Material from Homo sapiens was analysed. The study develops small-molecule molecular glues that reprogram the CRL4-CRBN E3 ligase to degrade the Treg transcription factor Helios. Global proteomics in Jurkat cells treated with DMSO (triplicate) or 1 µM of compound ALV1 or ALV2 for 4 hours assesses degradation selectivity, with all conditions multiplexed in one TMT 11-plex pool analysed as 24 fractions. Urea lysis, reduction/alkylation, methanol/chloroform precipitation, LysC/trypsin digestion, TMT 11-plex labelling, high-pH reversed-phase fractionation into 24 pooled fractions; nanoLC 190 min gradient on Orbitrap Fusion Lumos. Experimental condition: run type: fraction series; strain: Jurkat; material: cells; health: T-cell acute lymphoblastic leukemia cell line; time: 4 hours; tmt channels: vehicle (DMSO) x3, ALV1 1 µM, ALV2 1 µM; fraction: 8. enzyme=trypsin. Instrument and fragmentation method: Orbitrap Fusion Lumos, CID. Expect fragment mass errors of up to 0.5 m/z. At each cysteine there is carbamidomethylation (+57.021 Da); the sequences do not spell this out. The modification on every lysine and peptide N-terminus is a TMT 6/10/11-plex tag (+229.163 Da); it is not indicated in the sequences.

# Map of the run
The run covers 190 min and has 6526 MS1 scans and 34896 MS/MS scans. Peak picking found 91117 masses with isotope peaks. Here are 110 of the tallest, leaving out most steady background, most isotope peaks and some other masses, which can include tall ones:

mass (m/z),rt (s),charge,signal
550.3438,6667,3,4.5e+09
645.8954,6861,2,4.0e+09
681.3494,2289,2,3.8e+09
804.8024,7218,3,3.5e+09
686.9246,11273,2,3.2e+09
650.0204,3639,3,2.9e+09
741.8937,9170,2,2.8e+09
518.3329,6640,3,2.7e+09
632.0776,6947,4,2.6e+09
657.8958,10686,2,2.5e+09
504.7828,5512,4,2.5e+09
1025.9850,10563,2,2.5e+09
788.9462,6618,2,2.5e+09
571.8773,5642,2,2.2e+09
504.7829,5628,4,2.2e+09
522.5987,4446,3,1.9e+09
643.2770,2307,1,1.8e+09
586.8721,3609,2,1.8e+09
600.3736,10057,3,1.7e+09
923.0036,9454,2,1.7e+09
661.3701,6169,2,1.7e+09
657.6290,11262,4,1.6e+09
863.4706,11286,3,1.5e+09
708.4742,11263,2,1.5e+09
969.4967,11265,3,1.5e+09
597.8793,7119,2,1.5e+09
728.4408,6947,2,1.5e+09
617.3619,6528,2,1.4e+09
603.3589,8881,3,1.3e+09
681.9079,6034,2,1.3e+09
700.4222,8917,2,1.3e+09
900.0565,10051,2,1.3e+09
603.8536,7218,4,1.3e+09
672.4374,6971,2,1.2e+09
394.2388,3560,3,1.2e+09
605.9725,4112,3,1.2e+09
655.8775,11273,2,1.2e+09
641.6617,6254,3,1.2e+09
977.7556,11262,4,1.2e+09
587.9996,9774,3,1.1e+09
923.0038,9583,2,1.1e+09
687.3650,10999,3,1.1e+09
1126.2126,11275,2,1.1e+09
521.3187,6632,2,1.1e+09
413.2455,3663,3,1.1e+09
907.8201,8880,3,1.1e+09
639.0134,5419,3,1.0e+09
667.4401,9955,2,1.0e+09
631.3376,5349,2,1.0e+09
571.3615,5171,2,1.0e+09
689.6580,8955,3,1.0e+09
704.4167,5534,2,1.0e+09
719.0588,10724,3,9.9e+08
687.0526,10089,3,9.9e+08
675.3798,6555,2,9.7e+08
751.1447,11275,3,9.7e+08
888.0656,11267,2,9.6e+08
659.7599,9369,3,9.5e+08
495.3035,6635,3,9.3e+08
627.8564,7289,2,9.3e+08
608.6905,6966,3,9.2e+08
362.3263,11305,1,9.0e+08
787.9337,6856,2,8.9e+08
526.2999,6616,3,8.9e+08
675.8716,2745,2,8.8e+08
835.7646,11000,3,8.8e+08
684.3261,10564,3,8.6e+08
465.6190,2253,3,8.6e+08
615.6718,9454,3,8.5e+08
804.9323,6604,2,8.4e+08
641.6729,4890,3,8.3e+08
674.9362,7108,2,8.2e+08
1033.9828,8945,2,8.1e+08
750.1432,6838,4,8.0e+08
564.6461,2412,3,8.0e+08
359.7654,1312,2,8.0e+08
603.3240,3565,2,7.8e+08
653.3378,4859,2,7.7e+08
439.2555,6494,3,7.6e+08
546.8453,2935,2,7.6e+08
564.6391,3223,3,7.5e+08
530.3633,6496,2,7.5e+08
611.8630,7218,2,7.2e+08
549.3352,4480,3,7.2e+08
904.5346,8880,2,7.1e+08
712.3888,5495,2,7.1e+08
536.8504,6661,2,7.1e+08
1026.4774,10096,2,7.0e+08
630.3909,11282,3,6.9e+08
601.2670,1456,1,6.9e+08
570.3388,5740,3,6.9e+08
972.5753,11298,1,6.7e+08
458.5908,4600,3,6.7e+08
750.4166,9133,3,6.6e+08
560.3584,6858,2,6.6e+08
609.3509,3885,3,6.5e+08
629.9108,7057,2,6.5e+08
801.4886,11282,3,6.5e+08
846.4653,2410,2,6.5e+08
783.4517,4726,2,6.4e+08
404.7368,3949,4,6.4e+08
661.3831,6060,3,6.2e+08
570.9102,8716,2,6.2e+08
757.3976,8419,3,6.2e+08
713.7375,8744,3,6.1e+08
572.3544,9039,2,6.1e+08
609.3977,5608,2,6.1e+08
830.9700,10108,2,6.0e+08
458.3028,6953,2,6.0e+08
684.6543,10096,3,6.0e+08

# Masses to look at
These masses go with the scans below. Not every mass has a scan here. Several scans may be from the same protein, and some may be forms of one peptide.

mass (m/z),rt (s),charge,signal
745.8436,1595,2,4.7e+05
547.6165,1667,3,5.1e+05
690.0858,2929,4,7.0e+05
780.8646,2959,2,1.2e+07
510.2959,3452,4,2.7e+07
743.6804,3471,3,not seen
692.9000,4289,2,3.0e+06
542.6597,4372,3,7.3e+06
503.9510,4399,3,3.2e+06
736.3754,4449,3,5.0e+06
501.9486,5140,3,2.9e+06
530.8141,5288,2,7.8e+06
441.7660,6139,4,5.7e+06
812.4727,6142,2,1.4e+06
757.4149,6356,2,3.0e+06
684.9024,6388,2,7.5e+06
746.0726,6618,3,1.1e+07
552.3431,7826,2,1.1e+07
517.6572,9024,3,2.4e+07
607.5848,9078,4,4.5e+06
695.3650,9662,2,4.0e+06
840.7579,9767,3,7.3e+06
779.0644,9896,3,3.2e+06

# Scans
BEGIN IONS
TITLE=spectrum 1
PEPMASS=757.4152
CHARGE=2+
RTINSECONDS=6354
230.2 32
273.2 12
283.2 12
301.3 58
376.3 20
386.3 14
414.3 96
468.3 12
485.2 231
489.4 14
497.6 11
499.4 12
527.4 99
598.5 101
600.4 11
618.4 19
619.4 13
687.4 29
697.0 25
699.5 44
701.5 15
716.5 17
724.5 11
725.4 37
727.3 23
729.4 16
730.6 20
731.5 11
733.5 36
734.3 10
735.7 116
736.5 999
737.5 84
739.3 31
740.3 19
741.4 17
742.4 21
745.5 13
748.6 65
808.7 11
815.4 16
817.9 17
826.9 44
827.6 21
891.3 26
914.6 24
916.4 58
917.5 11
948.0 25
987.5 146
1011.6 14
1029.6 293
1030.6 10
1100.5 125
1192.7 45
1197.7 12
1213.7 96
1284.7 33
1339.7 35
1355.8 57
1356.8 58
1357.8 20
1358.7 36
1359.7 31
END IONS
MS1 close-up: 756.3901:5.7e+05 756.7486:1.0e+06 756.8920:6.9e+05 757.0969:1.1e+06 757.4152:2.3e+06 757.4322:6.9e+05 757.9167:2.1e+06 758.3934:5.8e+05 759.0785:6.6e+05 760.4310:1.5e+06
Hits: {"ALLATQSDYFR": "99%"}
Protein: Kelch-like protein 15 (KLHL15, Q96M94)
Peak assignments: 301.3 -> b1, 414.3 -> b2, 485.2 -> y3, 527.4 -> b3, 598.5 -> b4, 687.4 -> y5, 699.5 -> b5, 748.6 -> p-18^2, 827.6 -> b6, 914.6 -> b7, 916.4 -> y7, 917.5 -> y7 isotope, 987.5 -> y8, 1029.6 -> b8, 1030.6 -> b8 isotope, 1100.5 -> y9, 1192.7 -> b9, 1213.7 -> y10, 1339.7 -> b10

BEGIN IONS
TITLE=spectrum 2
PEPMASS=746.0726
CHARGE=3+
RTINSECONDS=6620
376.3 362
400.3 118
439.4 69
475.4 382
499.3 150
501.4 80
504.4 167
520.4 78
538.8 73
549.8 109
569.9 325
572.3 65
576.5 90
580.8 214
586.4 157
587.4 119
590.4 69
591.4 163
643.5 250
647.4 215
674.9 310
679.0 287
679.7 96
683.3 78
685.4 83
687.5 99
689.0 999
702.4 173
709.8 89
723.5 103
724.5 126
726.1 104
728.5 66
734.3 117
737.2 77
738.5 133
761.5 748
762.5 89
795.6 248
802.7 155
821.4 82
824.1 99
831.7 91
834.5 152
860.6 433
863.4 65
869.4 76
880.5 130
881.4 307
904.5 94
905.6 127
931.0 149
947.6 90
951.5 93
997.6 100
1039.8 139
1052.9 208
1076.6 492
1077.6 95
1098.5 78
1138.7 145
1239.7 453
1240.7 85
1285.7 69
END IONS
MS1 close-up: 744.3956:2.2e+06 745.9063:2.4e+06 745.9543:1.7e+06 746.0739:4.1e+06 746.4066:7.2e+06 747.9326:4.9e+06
Hits: {"VTQEFLEYHVNGDVK": "99%"}
Protein: Epididymis-specific alpha-mannosidase (MAN2B2, Q9Y2E5)
Peak assignments: 376.3 -> y1, 475.4 -> y2, 499.3 -> y7^2, 538.8 -> b7^2, 580.8 -> y8^2, 590.4 -> y3, 647.4 -> y4, 687.5 -> b4, 689.0 -> b9^2, 738.5 -> b10^2, 761.5 -> y5, 762.5 -> y5 isotope, 795.6 -> b11^2, 824.1 -> b12^2, 834.5 -> b5, 860.6 -> y6, 881.4 -> b13^2, 931.0 -> b14^2, 947.6 -> b6, 997.6 -> y7, 1076.6 -> b7, 1077.6 -> b7 isotope, 1239.7 -> b8, 1240.7 -> b8 isotope

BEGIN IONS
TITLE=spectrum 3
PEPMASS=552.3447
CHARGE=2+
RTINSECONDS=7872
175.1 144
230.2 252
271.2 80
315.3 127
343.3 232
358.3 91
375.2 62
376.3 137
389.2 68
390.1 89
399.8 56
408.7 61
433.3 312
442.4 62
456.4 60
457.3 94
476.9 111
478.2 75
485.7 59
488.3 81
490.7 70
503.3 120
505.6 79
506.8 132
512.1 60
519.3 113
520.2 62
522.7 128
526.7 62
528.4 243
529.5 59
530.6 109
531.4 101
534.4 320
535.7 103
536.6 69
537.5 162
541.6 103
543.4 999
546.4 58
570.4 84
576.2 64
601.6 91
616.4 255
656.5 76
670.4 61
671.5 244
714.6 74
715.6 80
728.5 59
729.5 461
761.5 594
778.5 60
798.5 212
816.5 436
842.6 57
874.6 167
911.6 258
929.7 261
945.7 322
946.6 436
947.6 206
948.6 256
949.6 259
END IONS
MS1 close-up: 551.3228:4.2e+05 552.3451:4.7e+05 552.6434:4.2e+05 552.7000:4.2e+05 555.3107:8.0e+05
Hits: {"ICLLSLR": "85%"}
Protein: Protein PALS1 (PALS1, Q8N3R9)
Peak assignments: 175.1 -> y1, 271.2 -> y2-17, 315.3 -> a1, 343.3 -> b1, 358.3 -> y3-17, 375.2 -> y3, 488.3 -> y4, 503.3 -> b2, 543.4 -> p-18^2, 601.6 -> y5, 616.4 -> b3, 729.5 -> b4, 761.5 -> y6, 798.5 -> b5-18, 816.5 -> b5, 911.6 -> b6-18, 929.7 -> b6

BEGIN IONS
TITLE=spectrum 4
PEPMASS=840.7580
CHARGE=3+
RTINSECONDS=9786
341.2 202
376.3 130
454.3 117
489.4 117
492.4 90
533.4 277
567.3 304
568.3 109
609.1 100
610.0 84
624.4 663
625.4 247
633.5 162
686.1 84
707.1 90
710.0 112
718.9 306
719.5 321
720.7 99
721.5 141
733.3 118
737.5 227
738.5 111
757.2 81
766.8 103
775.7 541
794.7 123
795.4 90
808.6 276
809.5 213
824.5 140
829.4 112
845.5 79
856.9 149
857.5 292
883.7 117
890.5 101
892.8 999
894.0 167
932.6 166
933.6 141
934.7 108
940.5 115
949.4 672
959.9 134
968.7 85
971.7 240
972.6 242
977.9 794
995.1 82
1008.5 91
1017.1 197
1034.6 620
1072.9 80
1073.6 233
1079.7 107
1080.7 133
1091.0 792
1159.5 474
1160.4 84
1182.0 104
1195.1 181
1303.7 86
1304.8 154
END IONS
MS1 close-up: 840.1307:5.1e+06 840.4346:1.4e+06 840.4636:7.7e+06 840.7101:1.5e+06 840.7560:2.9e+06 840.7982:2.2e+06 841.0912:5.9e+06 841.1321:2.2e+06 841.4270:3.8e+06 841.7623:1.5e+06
Hits: {"DTSPGSAYQEGGGLYALGLIHAN": "99%"}
Protein: 26S proteasome non-ATPase regulatory subunit 1 (PSMD1, Q99460)
Peak assignments: 341.2 -> y3, 454.3 -> y4, 533.4 -> b3, 567.3 -> y5, 568.3 -> y5 isotope, 624.4 -> y6, 625.4 -> y6 isotope, 710.0 -> b13-18^2, 718.9 -> b13^2, 737.5 -> y7, 738.5 -> y7 isotope, 757.2 -> y15^2, 775.7 -> b14^2, 808.6 -> y8, 845.5 -> b7, 856.9 -> b15^2, 883.7 -> b16-18^2, 892.8 -> b16^2, 949.4 -> b17^2, 968.7 -> b18-18^2, 971.7 -> y9, 977.9 -> b18^2, 1008.5 -> b8, 1091.0 -> b20^2, 1159.5 -> b21^2

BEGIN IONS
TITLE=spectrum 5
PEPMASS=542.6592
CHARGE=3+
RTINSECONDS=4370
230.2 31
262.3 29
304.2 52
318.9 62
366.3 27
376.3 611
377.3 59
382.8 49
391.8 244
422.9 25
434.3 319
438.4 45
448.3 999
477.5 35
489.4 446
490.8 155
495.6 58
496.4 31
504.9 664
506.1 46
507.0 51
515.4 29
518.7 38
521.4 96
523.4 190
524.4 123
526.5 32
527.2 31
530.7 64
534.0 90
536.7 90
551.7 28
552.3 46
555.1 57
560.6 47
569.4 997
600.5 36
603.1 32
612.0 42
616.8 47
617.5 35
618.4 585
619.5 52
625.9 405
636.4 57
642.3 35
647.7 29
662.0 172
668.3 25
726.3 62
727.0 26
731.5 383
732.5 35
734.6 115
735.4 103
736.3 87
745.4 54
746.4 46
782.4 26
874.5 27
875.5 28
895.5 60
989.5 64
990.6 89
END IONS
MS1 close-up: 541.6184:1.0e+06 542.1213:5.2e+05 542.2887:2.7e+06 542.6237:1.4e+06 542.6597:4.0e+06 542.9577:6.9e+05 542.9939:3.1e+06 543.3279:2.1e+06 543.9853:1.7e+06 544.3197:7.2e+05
Hits: {"AHETNILEIK": "99%"}
Protein: Trafficking protein particle complex subunit 11 (TRAPPC11, Q7Z392)
Peak assignments: 376.3 -> y1, 377.3 -> y1 isotope, 391.8 -> b5^2, 422.9 -> y5^2, 438.4 -> b2, 448.3 -> b6^2, 489.4 -> y2, 504.9 -> b7^2, 521.4 -> y7-18^2, 536.7 -> p-18^3, 569.4 -> b8^2, 600.5 -> y3-18, 618.4 -> y3, 619.5 -> y3 isotope, 625.9 -> b9^2, 668.3 -> b4, 731.5 -> y4, 732.5 -> y4 isotope, 782.4 -> b5, 895.5 -> b6, 990.6 -> b7-18

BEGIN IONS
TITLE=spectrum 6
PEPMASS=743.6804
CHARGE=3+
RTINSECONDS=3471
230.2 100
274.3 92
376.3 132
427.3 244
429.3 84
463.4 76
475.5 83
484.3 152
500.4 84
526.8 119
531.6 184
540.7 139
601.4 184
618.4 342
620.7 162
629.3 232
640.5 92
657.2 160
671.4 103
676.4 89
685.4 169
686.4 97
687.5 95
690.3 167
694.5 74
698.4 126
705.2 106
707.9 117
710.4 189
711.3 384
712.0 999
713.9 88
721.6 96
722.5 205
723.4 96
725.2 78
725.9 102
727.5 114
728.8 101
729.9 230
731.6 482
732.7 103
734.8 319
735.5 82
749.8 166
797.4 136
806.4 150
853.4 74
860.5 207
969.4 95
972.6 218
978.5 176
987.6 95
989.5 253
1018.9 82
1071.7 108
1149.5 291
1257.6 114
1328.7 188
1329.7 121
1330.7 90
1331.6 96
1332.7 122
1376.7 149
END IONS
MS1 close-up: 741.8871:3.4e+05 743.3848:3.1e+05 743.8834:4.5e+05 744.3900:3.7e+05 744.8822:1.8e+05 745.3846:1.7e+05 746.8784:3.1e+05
Hits: {"NPCHN[+0.9840]GGLCEEISQEVR": "90%", "N[+0.9840]PCHNGGLCEEISQEVR": "5%"}
Protein: Lactadherin (MFGE8, Q08431)
Peak assignments, taking the likeliest candidate: 274.3 -> y2, 427.3 -> b5^2, 484.3 -> b7^2, 540.7 -> b8^2, 601.4 -> b3, 618.4 -> y5, 620.7 -> b9^2, 676.4 -> b10-18^2, 685.4 -> b10^2, 710.4 -> a4, 731.6 -> y6, 732.7 -> y6 isotope, 749.8 -> b11^2, 797.4 -> b12-18^2, 853.4 -> b5, 860.5 -> y7, 978.5 -> b15^2, 989.5 -> y8, 1149.5 -> y9, 1376.7 -> y12

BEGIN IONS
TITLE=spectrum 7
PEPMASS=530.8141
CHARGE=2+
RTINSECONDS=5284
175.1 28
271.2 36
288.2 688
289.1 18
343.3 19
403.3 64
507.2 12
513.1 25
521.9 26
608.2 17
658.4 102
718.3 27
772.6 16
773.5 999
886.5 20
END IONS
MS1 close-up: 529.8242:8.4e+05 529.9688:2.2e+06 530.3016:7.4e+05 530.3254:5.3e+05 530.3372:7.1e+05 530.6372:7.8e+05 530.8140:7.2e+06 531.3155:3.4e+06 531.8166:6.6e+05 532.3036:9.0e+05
Hits: {"ISLDDLR": "85%", "LSLDDIR": "10%"}
Protein: Ankyrin repeat domain-containing protein 50 (ANKRD50, Q9ULJ7) (or a close relative)
Peak assignments, taking the likeliest candidate: 175.1 -> y1, 271.2 -> y2-17, 288.2 -> y2, 343.3 -> b1, 403.3 -> y3, 521.9 -> p-18^2, 658.4 -> b4, 718.3 -> y6, 773.5 -> b5, 886.5 -> b6

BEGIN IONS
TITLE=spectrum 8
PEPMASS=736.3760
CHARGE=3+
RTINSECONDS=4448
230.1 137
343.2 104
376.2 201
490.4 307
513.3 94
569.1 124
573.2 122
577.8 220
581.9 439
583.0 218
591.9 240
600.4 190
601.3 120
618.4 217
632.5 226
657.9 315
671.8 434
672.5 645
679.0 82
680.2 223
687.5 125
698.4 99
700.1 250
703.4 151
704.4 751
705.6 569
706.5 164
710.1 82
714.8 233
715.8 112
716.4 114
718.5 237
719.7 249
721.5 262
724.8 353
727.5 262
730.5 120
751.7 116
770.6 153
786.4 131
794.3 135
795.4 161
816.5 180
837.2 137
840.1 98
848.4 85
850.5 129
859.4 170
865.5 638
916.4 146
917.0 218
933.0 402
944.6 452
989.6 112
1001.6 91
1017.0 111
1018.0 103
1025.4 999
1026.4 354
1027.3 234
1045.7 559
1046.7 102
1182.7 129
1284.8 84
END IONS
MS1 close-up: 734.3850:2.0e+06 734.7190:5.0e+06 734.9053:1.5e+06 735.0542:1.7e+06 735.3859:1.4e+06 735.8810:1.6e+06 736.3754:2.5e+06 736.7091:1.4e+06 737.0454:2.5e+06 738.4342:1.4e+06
Hits: {"LWSSLQTHCCSQNK": "99%"}
Protein: Lysosomal protective protein (CTSA, P10619)
Peak assignments: 343.2 -> b1, 376.2 -> y1, 490.4 -> y2, 513.3 -> y6^2, 581.9 -> y7^2, 591.9 -> b8^2, 600.4 -> y3-18, 618.4 -> y3, 632.5 -> y8^2, 671.8 -> b9^2, 687.5 -> y9-18^2 or y4-18, 703.4 -> b4, 730.5 -> p-18^3, 786.4 -> b11-18^2, 795.4 -> b11^2, 816.5 -> b5, 840.1 -> y12^2, 850.5 -> b12-18^2, 859.4 -> b12^2, 865.5 -> y5, 916.4 -> b13^2, 933.0 -> y13^2, 944.6 -> b6, 1025.4 -> y6, 1026.4 -> y6 isotope, 1045.7 -> b7, 1046.7 -> b7 isotope, 1182.7 -> b8

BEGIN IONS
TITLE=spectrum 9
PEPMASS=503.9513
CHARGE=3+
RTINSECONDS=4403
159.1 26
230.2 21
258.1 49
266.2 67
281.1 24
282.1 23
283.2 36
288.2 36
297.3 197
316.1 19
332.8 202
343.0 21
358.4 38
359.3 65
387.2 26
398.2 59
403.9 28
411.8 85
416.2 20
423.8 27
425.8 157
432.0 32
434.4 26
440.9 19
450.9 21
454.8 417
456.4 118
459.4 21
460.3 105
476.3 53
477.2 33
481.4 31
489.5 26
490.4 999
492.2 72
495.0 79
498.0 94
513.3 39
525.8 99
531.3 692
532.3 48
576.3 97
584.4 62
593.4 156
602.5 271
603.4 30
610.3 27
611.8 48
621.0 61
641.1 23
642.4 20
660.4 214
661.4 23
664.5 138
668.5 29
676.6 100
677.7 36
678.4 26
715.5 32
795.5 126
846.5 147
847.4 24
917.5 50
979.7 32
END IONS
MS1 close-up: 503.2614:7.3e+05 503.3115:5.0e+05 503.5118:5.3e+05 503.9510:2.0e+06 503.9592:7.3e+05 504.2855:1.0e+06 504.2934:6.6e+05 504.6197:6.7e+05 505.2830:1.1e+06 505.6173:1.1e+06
Hits: {"LLHAWEPTGTR": "99%"}
Protein: Tubulin epsilon and delta complex protein 2 (TEDC2, Q7L2K0)
Peak assignments: 159.1 -> imm. W, 266.2 -> y5^2, 297.3 -> b3^2, 332.8 -> b4^2, 416.2 -> y4-18, 423.8 -> y7^2, 425.8 -> b5^2, 434.4 -> y4, 456.4 -> b2, 459.4 -> y8^2, 490.4 -> b6^2, 498.0 -> p-18^3, 513.3 -> y5-18, 531.3 -> y5, 532.3 -> y5 isotope, 584.4 -> y10^2, 593.4 -> b3, 642.4 -> y6-18, 660.4 -> y6, 661.4 -> y6 isotope, 664.5 -> b4, 668.5 -> b10^2, 846.5 -> y7, 847.4 -> y7 isotope, 917.5 -> y8, 979.7 -> b6

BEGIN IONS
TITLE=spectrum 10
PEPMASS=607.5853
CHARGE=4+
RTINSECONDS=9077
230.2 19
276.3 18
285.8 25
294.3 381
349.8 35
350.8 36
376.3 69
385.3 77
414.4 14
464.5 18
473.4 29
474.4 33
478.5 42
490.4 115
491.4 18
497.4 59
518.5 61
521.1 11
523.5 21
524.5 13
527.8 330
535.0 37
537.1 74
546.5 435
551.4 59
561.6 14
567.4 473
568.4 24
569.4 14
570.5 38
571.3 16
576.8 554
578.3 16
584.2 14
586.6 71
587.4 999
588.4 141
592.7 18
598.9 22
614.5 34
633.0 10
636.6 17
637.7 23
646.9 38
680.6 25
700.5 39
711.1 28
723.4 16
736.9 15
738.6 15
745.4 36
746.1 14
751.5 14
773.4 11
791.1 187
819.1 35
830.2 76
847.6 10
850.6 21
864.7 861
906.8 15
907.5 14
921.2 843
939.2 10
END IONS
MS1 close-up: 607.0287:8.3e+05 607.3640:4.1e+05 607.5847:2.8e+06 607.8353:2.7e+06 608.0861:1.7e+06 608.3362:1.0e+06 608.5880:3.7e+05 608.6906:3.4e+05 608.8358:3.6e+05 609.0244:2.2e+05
Hits: {"LAHFAWISHQCFLPNK": "99%"}
Protein: Unhealthy ribosome biogenesis protein 2 homolog (URB2, Q14146)
Peak assignments: 294.3 -> y3^2, 349.8 -> b4^2, 350.8 -> y4^2, 376.3 -> y1, 385.3 -> b5^2, 473.4 -> y2-17, 478.5 -> b6^2, 490.4 -> y2, 491.4 -> y2 isotope, 523.5 -> a3, 527.8 -> b11^3, 535.0 -> b7^2, 551.4 -> b3, 576.8 -> b12^3, 587.4 -> y3, 588.4 -> y3 isotope, 700.5 -> y4, 711.1 -> b10^2, 791.1 -> b11^2, 830.2 -> y11^2, 864.7 -> b12^2, 921.2 -> b13^2

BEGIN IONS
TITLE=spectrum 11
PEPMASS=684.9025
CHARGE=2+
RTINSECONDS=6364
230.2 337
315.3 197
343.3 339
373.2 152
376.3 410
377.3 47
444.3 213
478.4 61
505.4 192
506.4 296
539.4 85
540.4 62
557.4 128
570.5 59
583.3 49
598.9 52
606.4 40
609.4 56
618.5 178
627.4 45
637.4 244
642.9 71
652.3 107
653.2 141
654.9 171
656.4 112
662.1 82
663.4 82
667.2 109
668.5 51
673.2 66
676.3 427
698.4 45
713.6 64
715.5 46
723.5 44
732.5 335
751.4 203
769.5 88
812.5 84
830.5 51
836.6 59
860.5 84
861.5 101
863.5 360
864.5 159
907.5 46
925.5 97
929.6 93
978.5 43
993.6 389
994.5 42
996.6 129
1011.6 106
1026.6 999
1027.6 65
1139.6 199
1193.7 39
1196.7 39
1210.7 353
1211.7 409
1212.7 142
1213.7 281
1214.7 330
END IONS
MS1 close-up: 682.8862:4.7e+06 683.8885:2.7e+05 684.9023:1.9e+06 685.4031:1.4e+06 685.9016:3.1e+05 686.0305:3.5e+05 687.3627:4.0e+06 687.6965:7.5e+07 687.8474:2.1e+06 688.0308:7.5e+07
Hits: {"IYMNLEK": "99%"}
Protein: 26S proteasome non-ATPase regulatory subunit 1 (PSMD1, Q99460)
Peak assignments: 315.3 -> a1, 343.3 -> b1, 376.3 -> y1, 377.3 -> y1 isotope, 478.4 -> a2, 505.4 -> y2, 506.4 -> b2, 609.4 -> a3, 618.5 -> y3, 637.4 -> b3, 676.3 -> p-18^2, 715.5 -> y4-17, 723.5 -> a4, 732.5 -> y4, 751.4 -> b4, 836.6 -> a5, 863.5 -> y5, 993.6 -> b6, 994.5 -> b6 isotope, 1026.6 -> y6, 1027.6 -> y6 isotope

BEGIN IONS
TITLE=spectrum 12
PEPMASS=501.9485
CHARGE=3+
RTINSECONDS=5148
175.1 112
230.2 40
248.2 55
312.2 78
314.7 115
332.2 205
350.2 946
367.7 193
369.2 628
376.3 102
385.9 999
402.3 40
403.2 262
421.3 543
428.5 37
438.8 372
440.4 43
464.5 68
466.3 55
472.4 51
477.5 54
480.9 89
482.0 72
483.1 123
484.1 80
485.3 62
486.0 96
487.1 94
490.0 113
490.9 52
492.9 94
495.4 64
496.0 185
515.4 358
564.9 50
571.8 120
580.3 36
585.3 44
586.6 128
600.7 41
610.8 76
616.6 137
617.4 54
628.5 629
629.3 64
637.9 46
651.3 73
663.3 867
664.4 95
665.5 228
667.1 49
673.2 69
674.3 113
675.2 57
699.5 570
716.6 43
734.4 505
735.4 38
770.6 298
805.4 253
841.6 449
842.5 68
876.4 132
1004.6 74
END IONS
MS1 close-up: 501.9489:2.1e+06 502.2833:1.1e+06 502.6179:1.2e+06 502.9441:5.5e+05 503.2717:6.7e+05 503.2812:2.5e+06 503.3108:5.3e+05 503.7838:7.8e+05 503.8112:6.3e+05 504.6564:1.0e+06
Hits: {"TALIAAAYMGHR": "99%"}
Protein: Ankyrin repeat domain-containing protein 50 (ANKRD50, Q9ULJ7)
Peak assignments: 175.1 -> y1, 312.2 -> y2, 314.7 -> b4^2, 332.2 -> y5^2, 350.2 -> b5^2, 367.7 -> y6^2, 369.2 -> y3, 385.9 -> b6^2, 402.3 -> b2, 403.2 -> y7^2, 421.3 -> b7^2, 438.8 -> y8^2, 495.4 -> y9^2, 496.0 -> p-18^3, 515.4 -> b3, 628.5 -> b4, 629.3 -> b4 isotope, 663.3 -> y5, 664.4 -> y5 isotope, 665.5 -> b11^2, 699.5 -> b5, 734.4 -> y6, 735.4 -> y6 isotope, 770.6 -> b6, 805.4 -> y7, 841.6 -> b7, 842.5 -> b7 isotope, 876.4 -> y8, 1004.6 -> b8

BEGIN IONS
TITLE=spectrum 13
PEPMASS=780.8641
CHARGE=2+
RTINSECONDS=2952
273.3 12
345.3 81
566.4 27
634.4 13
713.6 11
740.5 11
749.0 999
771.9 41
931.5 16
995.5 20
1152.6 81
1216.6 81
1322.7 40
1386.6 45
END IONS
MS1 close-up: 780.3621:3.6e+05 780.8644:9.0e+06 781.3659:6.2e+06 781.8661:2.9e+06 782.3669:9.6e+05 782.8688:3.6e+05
Hits: {"DPM[+15.9949]YNEYLDR": "90%"}
Protein: Golgi to ER traffic protein 4 homolog (GET4, Q7L5D6)
Peak assignments: 273.3 -> y2-17, 345.3 -> b1, 566.4 -> y4, 771.9 -> p-18^2, 995.5 -> b6, 1216.6 -> y9, 1386.6 -> b9

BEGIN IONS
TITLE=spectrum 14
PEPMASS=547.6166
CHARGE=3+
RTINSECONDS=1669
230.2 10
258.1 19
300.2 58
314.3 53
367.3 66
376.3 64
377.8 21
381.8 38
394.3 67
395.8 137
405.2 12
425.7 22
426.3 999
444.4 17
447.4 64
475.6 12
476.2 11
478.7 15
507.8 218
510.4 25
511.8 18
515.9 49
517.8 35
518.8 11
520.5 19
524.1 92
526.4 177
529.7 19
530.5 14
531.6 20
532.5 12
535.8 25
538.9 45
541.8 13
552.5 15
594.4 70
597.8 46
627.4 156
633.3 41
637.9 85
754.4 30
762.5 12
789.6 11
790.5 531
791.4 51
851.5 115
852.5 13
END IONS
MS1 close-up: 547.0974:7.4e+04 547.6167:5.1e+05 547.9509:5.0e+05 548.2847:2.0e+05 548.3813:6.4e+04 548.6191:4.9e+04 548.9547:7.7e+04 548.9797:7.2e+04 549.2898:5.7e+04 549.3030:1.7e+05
Hits: {"HPYYPCM[+15.9949]AK": "99%"}
Protein: Ubiquitin carboxyl-terminal hydrolase 24 (USP24, Q9UPU5)
Peak assignments: 314.3 -> b3^2, 367.3 -> b1, 376.3 -> y1, 377.8 -> y4^2, 395.8 -> b4^2, 426.3 -> y5^2, 447.4 -> y2, 507.8 -> y6^2, 524.1 -> b6^2, 594.4 -> y3, 597.8 -> b7^2, 627.4 -> b3, 633.3 -> b8^2, 637.9 -> y8^2, 754.4 -> y4, 790.5 -> b4, 791.4 -> b4 isotope, 851.5 -> y5, 852.5 -> y5 isotope

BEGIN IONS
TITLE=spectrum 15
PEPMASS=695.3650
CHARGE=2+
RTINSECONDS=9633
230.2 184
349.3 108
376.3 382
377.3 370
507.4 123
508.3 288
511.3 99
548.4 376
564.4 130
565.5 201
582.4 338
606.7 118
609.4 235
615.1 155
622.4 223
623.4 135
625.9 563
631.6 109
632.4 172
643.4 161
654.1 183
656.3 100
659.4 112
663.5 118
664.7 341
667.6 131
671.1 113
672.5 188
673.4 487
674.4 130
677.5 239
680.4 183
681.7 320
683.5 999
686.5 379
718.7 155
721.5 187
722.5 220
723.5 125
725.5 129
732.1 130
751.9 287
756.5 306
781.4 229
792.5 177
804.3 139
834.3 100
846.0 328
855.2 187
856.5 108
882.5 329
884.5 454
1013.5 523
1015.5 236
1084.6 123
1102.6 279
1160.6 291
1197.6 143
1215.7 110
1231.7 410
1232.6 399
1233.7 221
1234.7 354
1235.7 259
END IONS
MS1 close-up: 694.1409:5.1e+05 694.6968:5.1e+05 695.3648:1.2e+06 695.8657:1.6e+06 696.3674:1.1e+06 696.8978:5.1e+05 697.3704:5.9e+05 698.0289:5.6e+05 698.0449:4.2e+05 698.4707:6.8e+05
Hits: {"FMTFQMSLR": "99%"}
Protein: Cohesin subunit SA-2 (STAG2, Q8N3U4)
Peak assignments: 349.3 -> a1, 507.4 -> y8^2, 508.3 -> b2, 609.4 -> b3, 686.5 -> p-18^2, 756.5 -> b4, 781.4 -> y6, 856.5 -> a5, 882.5 -> y7, 884.5 -> b5, 1013.5 -> y8, 1015.5 -> b6, 1084.6 -> b7-18, 1102.6 -> b7, 1197.6 -> b8-18, 1215.7 -> b8

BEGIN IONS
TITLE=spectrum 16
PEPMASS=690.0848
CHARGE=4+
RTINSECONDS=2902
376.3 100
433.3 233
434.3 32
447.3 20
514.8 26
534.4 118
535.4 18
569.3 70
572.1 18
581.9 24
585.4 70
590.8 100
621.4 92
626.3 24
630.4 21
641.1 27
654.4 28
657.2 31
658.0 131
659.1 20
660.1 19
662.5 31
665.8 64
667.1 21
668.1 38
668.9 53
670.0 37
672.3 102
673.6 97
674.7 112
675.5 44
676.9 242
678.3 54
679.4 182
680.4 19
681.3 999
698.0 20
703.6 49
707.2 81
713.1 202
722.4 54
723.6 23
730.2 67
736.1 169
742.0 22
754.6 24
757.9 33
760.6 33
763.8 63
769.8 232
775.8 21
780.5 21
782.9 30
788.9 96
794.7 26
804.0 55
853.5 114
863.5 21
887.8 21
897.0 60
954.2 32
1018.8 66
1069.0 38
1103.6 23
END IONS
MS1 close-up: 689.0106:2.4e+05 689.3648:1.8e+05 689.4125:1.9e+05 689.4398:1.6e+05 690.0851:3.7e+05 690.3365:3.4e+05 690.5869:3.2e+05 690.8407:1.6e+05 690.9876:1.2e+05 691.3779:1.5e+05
Hits: {"M[+15.9949]SEHYWTPQSNVSNETSTGK": "99%"}
Protein: Ubiquitin carboxyl-terminal hydrolase 24 (USP24, Q9UPU5)
Peak assignments: 376.3 -> y1, 433.3 -> y2, 434.3 -> y2 isotope, 534.4 -> y3, 535.4 -> y3 isotope, 590.8 -> b7^2, 621.4 -> y4, 676.9 -> y11^2, 722.4 -> y5, 723.6 -> y5 isotope, 804.0 -> b11^2, 853.5 -> b12^2, 897.0 -> b13^2, 954.2 -> b14^2, 1069.0 -> b16^2

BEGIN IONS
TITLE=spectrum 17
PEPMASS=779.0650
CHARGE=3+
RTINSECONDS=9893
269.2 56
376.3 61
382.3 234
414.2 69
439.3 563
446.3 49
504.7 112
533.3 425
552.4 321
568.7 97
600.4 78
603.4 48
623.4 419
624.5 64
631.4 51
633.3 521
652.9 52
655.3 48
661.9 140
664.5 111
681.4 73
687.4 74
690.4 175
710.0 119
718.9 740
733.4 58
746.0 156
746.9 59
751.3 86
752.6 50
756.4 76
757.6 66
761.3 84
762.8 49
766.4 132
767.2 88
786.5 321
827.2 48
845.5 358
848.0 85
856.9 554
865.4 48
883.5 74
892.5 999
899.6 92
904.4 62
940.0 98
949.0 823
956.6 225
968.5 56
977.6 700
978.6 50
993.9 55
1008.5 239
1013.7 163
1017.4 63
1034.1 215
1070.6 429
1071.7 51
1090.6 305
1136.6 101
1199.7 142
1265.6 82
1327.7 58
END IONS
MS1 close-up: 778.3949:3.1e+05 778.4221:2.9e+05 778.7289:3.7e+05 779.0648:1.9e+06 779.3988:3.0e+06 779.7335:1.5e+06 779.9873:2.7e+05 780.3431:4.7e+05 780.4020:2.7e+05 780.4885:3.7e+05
Relative to scan 4, this peptide measures about 185.08 Da lighter. Shared peaks include scan 4's b7, b8, b13^2, b15^2, b16^2, b17^2, b18^2 and b20^2. Shifted by that mass: that scan's y4 to 269.2 (y2 here), y5 to 382.3 (y3 here), y6 to 439.3 (y4 here), y7 to 552.4 (y5 here), y8 to 623.4 (y6 here).
Hits: {"DTSPGSAYQEGGGLYALGLIH": "99%"}
Protein: 26S proteasome non-ATPase regulatory subunit 1 (PSMD1, Q99460)
Peak assignments: 269.2 -> y2, 382.3 -> y3, 439.3 -> y4, 446.3 -> b2, 533.3 -> b3, 552.4 -> y5, 600.4 -> y12^2, 623.4 -> y6, 633.3 -> b10^2, 652.9 -> b11-18^2, 661.9 -> b11^2, 664.5 -> y13^2, 681.4 -> b12-18^2, 687.4 -> b5, 690.4 -> b12^2, 710.0 -> b13-18^2, 718.9 -> b13^2, 746.0 -> y14^2, 756.4 -> b6-18, 766.4 -> b14-18^2, 786.5 -> y7, 845.5 -> b7, 848.0 -> b15-18^2, 856.9 -> b15^2, 883.5 -> b16-18^2, 892.5 -> b16^2, 899.6 -> y8, 940.0 -> b17-18^2, 949.0 -> b17^2, 956.6 -> y9, 968.5 -> b18-18^2, 977.6 -> b18^2, 1008.5 -> b8, 1013.7 -> y10, 1034.1 -> b19^2, 1070.6 -> y11, 1071.7 -> y11 isotope, 1090.6 -> b20^2, 1136.6 -> b9, 1199.7 -> y12, 1265.6 -> b10, 1327.7 -> y13

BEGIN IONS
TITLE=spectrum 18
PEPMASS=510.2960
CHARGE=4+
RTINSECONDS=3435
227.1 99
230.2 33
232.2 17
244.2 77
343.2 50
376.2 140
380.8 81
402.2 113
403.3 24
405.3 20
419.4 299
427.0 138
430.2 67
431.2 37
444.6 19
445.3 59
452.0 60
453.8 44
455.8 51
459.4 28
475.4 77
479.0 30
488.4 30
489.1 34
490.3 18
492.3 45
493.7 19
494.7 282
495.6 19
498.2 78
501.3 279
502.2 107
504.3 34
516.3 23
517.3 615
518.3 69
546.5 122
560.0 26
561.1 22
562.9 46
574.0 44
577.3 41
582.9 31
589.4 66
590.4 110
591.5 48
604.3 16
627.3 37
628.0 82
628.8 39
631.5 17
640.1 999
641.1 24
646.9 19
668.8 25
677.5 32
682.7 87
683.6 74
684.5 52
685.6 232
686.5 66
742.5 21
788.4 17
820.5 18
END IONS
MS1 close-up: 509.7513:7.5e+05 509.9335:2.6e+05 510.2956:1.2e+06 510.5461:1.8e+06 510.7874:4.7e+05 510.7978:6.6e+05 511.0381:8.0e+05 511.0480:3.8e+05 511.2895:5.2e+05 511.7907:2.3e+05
Hits: no peptide assigned

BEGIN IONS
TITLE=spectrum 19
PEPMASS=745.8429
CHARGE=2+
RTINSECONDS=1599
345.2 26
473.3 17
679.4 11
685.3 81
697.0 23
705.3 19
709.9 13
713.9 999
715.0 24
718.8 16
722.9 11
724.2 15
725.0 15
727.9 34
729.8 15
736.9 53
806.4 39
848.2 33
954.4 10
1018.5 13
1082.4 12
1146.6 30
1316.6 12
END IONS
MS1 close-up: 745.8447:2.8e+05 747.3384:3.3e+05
Hits: {"DQPDYAM[+15.9949]YSR": "90%"}
Protein: Dedicator of cytokinesis protein 2 (DOCK2, Q92608)
Peak assignments: 345.2 -> b1, 473.3 -> b2, 685.3 -> b4, 736.9 -> p-18^2, 806.4 -> y6, 1146.6 -> y9, 1316.6 -> b9

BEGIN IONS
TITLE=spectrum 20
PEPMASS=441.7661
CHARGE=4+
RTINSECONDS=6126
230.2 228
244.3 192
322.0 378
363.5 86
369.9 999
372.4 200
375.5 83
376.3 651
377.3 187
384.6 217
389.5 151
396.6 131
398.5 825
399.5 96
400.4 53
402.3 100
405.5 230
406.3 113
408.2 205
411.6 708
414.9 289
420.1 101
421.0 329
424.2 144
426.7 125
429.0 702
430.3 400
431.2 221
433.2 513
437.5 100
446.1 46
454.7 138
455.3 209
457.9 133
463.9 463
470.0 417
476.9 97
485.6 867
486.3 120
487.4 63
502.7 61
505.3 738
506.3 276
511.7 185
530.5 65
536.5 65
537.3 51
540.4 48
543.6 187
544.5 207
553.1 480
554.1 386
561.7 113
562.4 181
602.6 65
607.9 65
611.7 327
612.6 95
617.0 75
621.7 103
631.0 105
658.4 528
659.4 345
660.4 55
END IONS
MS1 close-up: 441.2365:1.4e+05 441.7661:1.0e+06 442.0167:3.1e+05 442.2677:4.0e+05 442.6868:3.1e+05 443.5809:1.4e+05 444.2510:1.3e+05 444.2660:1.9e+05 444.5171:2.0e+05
Hits: {"SIIDHLLTHEK": "99%"}
Protein: Protein DOP1B (DOP1B, Q9Y3R5)
Peak assignments: 369.9 -> y7^3, 376.3 -> y1, 377.3 -> y1 isotope, 398.5 -> b5^2, 421.0 -> b9^3, 429.0 -> y5^2, 430.3 -> b2, 437.5 -> p-18^4, 463.9 -> b10^3, 485.6 -> y6^2, 505.3 -> y2, 506.3 -> y2 isotope, 511.7 -> b7^2, 611.7 -> y8^2, 658.4 -> b4

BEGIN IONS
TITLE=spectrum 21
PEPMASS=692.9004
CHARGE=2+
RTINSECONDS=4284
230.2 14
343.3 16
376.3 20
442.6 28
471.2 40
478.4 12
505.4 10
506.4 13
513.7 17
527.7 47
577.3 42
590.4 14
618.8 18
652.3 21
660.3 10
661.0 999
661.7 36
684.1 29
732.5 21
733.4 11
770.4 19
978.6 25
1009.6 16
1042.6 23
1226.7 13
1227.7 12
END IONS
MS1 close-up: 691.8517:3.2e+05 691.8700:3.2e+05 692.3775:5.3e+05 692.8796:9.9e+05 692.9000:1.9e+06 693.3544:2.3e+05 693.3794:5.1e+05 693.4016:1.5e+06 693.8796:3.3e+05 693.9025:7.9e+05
Compared with scan 11, the neutral mass is about 16.00 Da heavier. Shared peaks include scan 11's b1, b2, y1, y2 and y4. Moved by the same mass: that scan's b6 to 1009.6, y6 to 1042.6.
Hits: {"IYM[+15.9949]NLEK": "85%"}
Protein: 26S proteasome non-ATPase regulatory subunit 1 (PSMD1, Q99460)
Peak assignments: 343.3 -> b1, 376.3 -> y1, 478.4 -> a2, 505.4 -> y2, 506.4 -> b2, 684.1 -> p-18^2, 732.5 -> y4, 733.4 -> y4 isotope, 1009.6 -> b6, 1042.6 -> y6

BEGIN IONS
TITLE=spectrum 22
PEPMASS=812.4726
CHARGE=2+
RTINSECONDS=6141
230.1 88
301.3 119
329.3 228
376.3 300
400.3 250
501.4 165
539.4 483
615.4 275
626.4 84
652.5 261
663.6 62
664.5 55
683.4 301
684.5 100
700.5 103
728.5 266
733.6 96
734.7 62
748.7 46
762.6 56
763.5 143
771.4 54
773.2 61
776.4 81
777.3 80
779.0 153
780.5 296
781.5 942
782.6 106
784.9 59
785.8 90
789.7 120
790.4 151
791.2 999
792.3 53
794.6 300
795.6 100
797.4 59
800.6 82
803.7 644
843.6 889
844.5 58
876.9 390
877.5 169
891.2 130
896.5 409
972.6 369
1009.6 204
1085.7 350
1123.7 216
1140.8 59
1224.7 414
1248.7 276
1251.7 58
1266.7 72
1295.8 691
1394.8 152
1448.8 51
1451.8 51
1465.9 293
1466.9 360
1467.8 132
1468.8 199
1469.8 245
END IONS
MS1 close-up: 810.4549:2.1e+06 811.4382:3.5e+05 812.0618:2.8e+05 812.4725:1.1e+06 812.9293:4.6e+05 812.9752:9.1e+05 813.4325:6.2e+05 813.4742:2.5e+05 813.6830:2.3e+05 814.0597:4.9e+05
Hits: {"VATNIDEIYK": "99%"}
Protein: Structural maintenance of chromosomes protein 1A (SMC1A, Q14683)
Peak assignments: 301.3 -> a1, 329.3 -> b1, 376.3 -> y1, 400.3 -> b2, 501.4 -> b3, 539.4 -> y2, 615.4 -> b4, 652.5 -> y3, 700.5 -> a5, 728.5 -> b5, 763.5 -> y4-18, 781.5 -> y4, 782.6 -> y4 isotope, 803.7 -> p-18^2, 843.6 -> b6, 844.5 -> b6 isotope, 896.5 -> y5, 972.6 -> b7, 1009.6 -> y6, 1085.7 -> b8, 1123.7 -> y7, 1224.7 -> y8, 1248.7 -> b9, 1295.8 -> y9

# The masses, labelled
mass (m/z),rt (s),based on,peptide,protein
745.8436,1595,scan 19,DQPDYAM[+15.9949]YSR,DOCK2
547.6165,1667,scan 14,HPYYPCM[+15.9949]AK,USP24
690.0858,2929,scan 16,M[+15.9949]SEHYWTPQSNVSNETSTGK,USP24
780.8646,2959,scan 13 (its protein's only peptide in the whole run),DPM[+15.9949]YNEYLDR,GET4 (rests on one peptide)
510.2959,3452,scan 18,no label,-
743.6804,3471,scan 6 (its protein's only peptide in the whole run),NPCHN[+0.9840]GGLCEEISQEVR (site uncertain),MFGE8 (rests on one peptide)
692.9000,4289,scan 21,IYM[+15.9949]NLEK,PSMD1
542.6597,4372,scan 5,AHETNILEIK,TRAPPC11
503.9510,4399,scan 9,LLHAWEPTGTR,TEDC2
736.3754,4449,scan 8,LWSSLQTHCCSQNK,CTSA
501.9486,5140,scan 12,TALIAAAYMGHR,ANKRD50
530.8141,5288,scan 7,ISLDDLR,ANKRD50 (or a close relative)
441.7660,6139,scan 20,SIIDHLLTHEK,DOP1B
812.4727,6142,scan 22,VATNIDEIYK,SMC1A
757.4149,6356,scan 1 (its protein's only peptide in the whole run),ALLATQSDYFR,KLHL15 (rests on one peptide)
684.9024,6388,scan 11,IYMNLEK,PSMD1
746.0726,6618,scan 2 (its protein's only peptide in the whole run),VTQEFLEYHVNGDVK,MAN2B2 (rests on one peptide)
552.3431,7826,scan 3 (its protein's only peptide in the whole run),ICLLSLR,PALS1 (rests on one peptide)
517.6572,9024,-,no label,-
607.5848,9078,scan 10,LAHFAWISHQCFLPNK,URB2
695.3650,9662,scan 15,FMTFQMSLR,STAG2
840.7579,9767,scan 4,DTSPGSAYQEGGGLYALGLIHAN,PSMD1
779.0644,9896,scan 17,DTSPGSAYQEGGGLYALGLIH,PSMD1

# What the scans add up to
- Scans 4, 11, 17 and 21: 3 peptides of 26S proteasome non-ATPase regulatory subunit 1 (PSMD1, Q99460). These scans cover residues 204-210 and 430-452 of its 953 residues.
- Scans 7 and 12: 2 peptides of Ankyrin repeat domain-containing protein 50 (ANKRD50, Q9ULJ7). These scans cover residues 252-258 and 679-690 of its 1429 residues. 1 of the peptides could also come from a close relative.
- Scans 14 and 16: 2 peptides of Ubiquitin carboxyl-terminal hydrolase 24 (USP24, Q9UPU5). These scans cover residues 2155-2163 and 2535-2554 of its 2620 residues.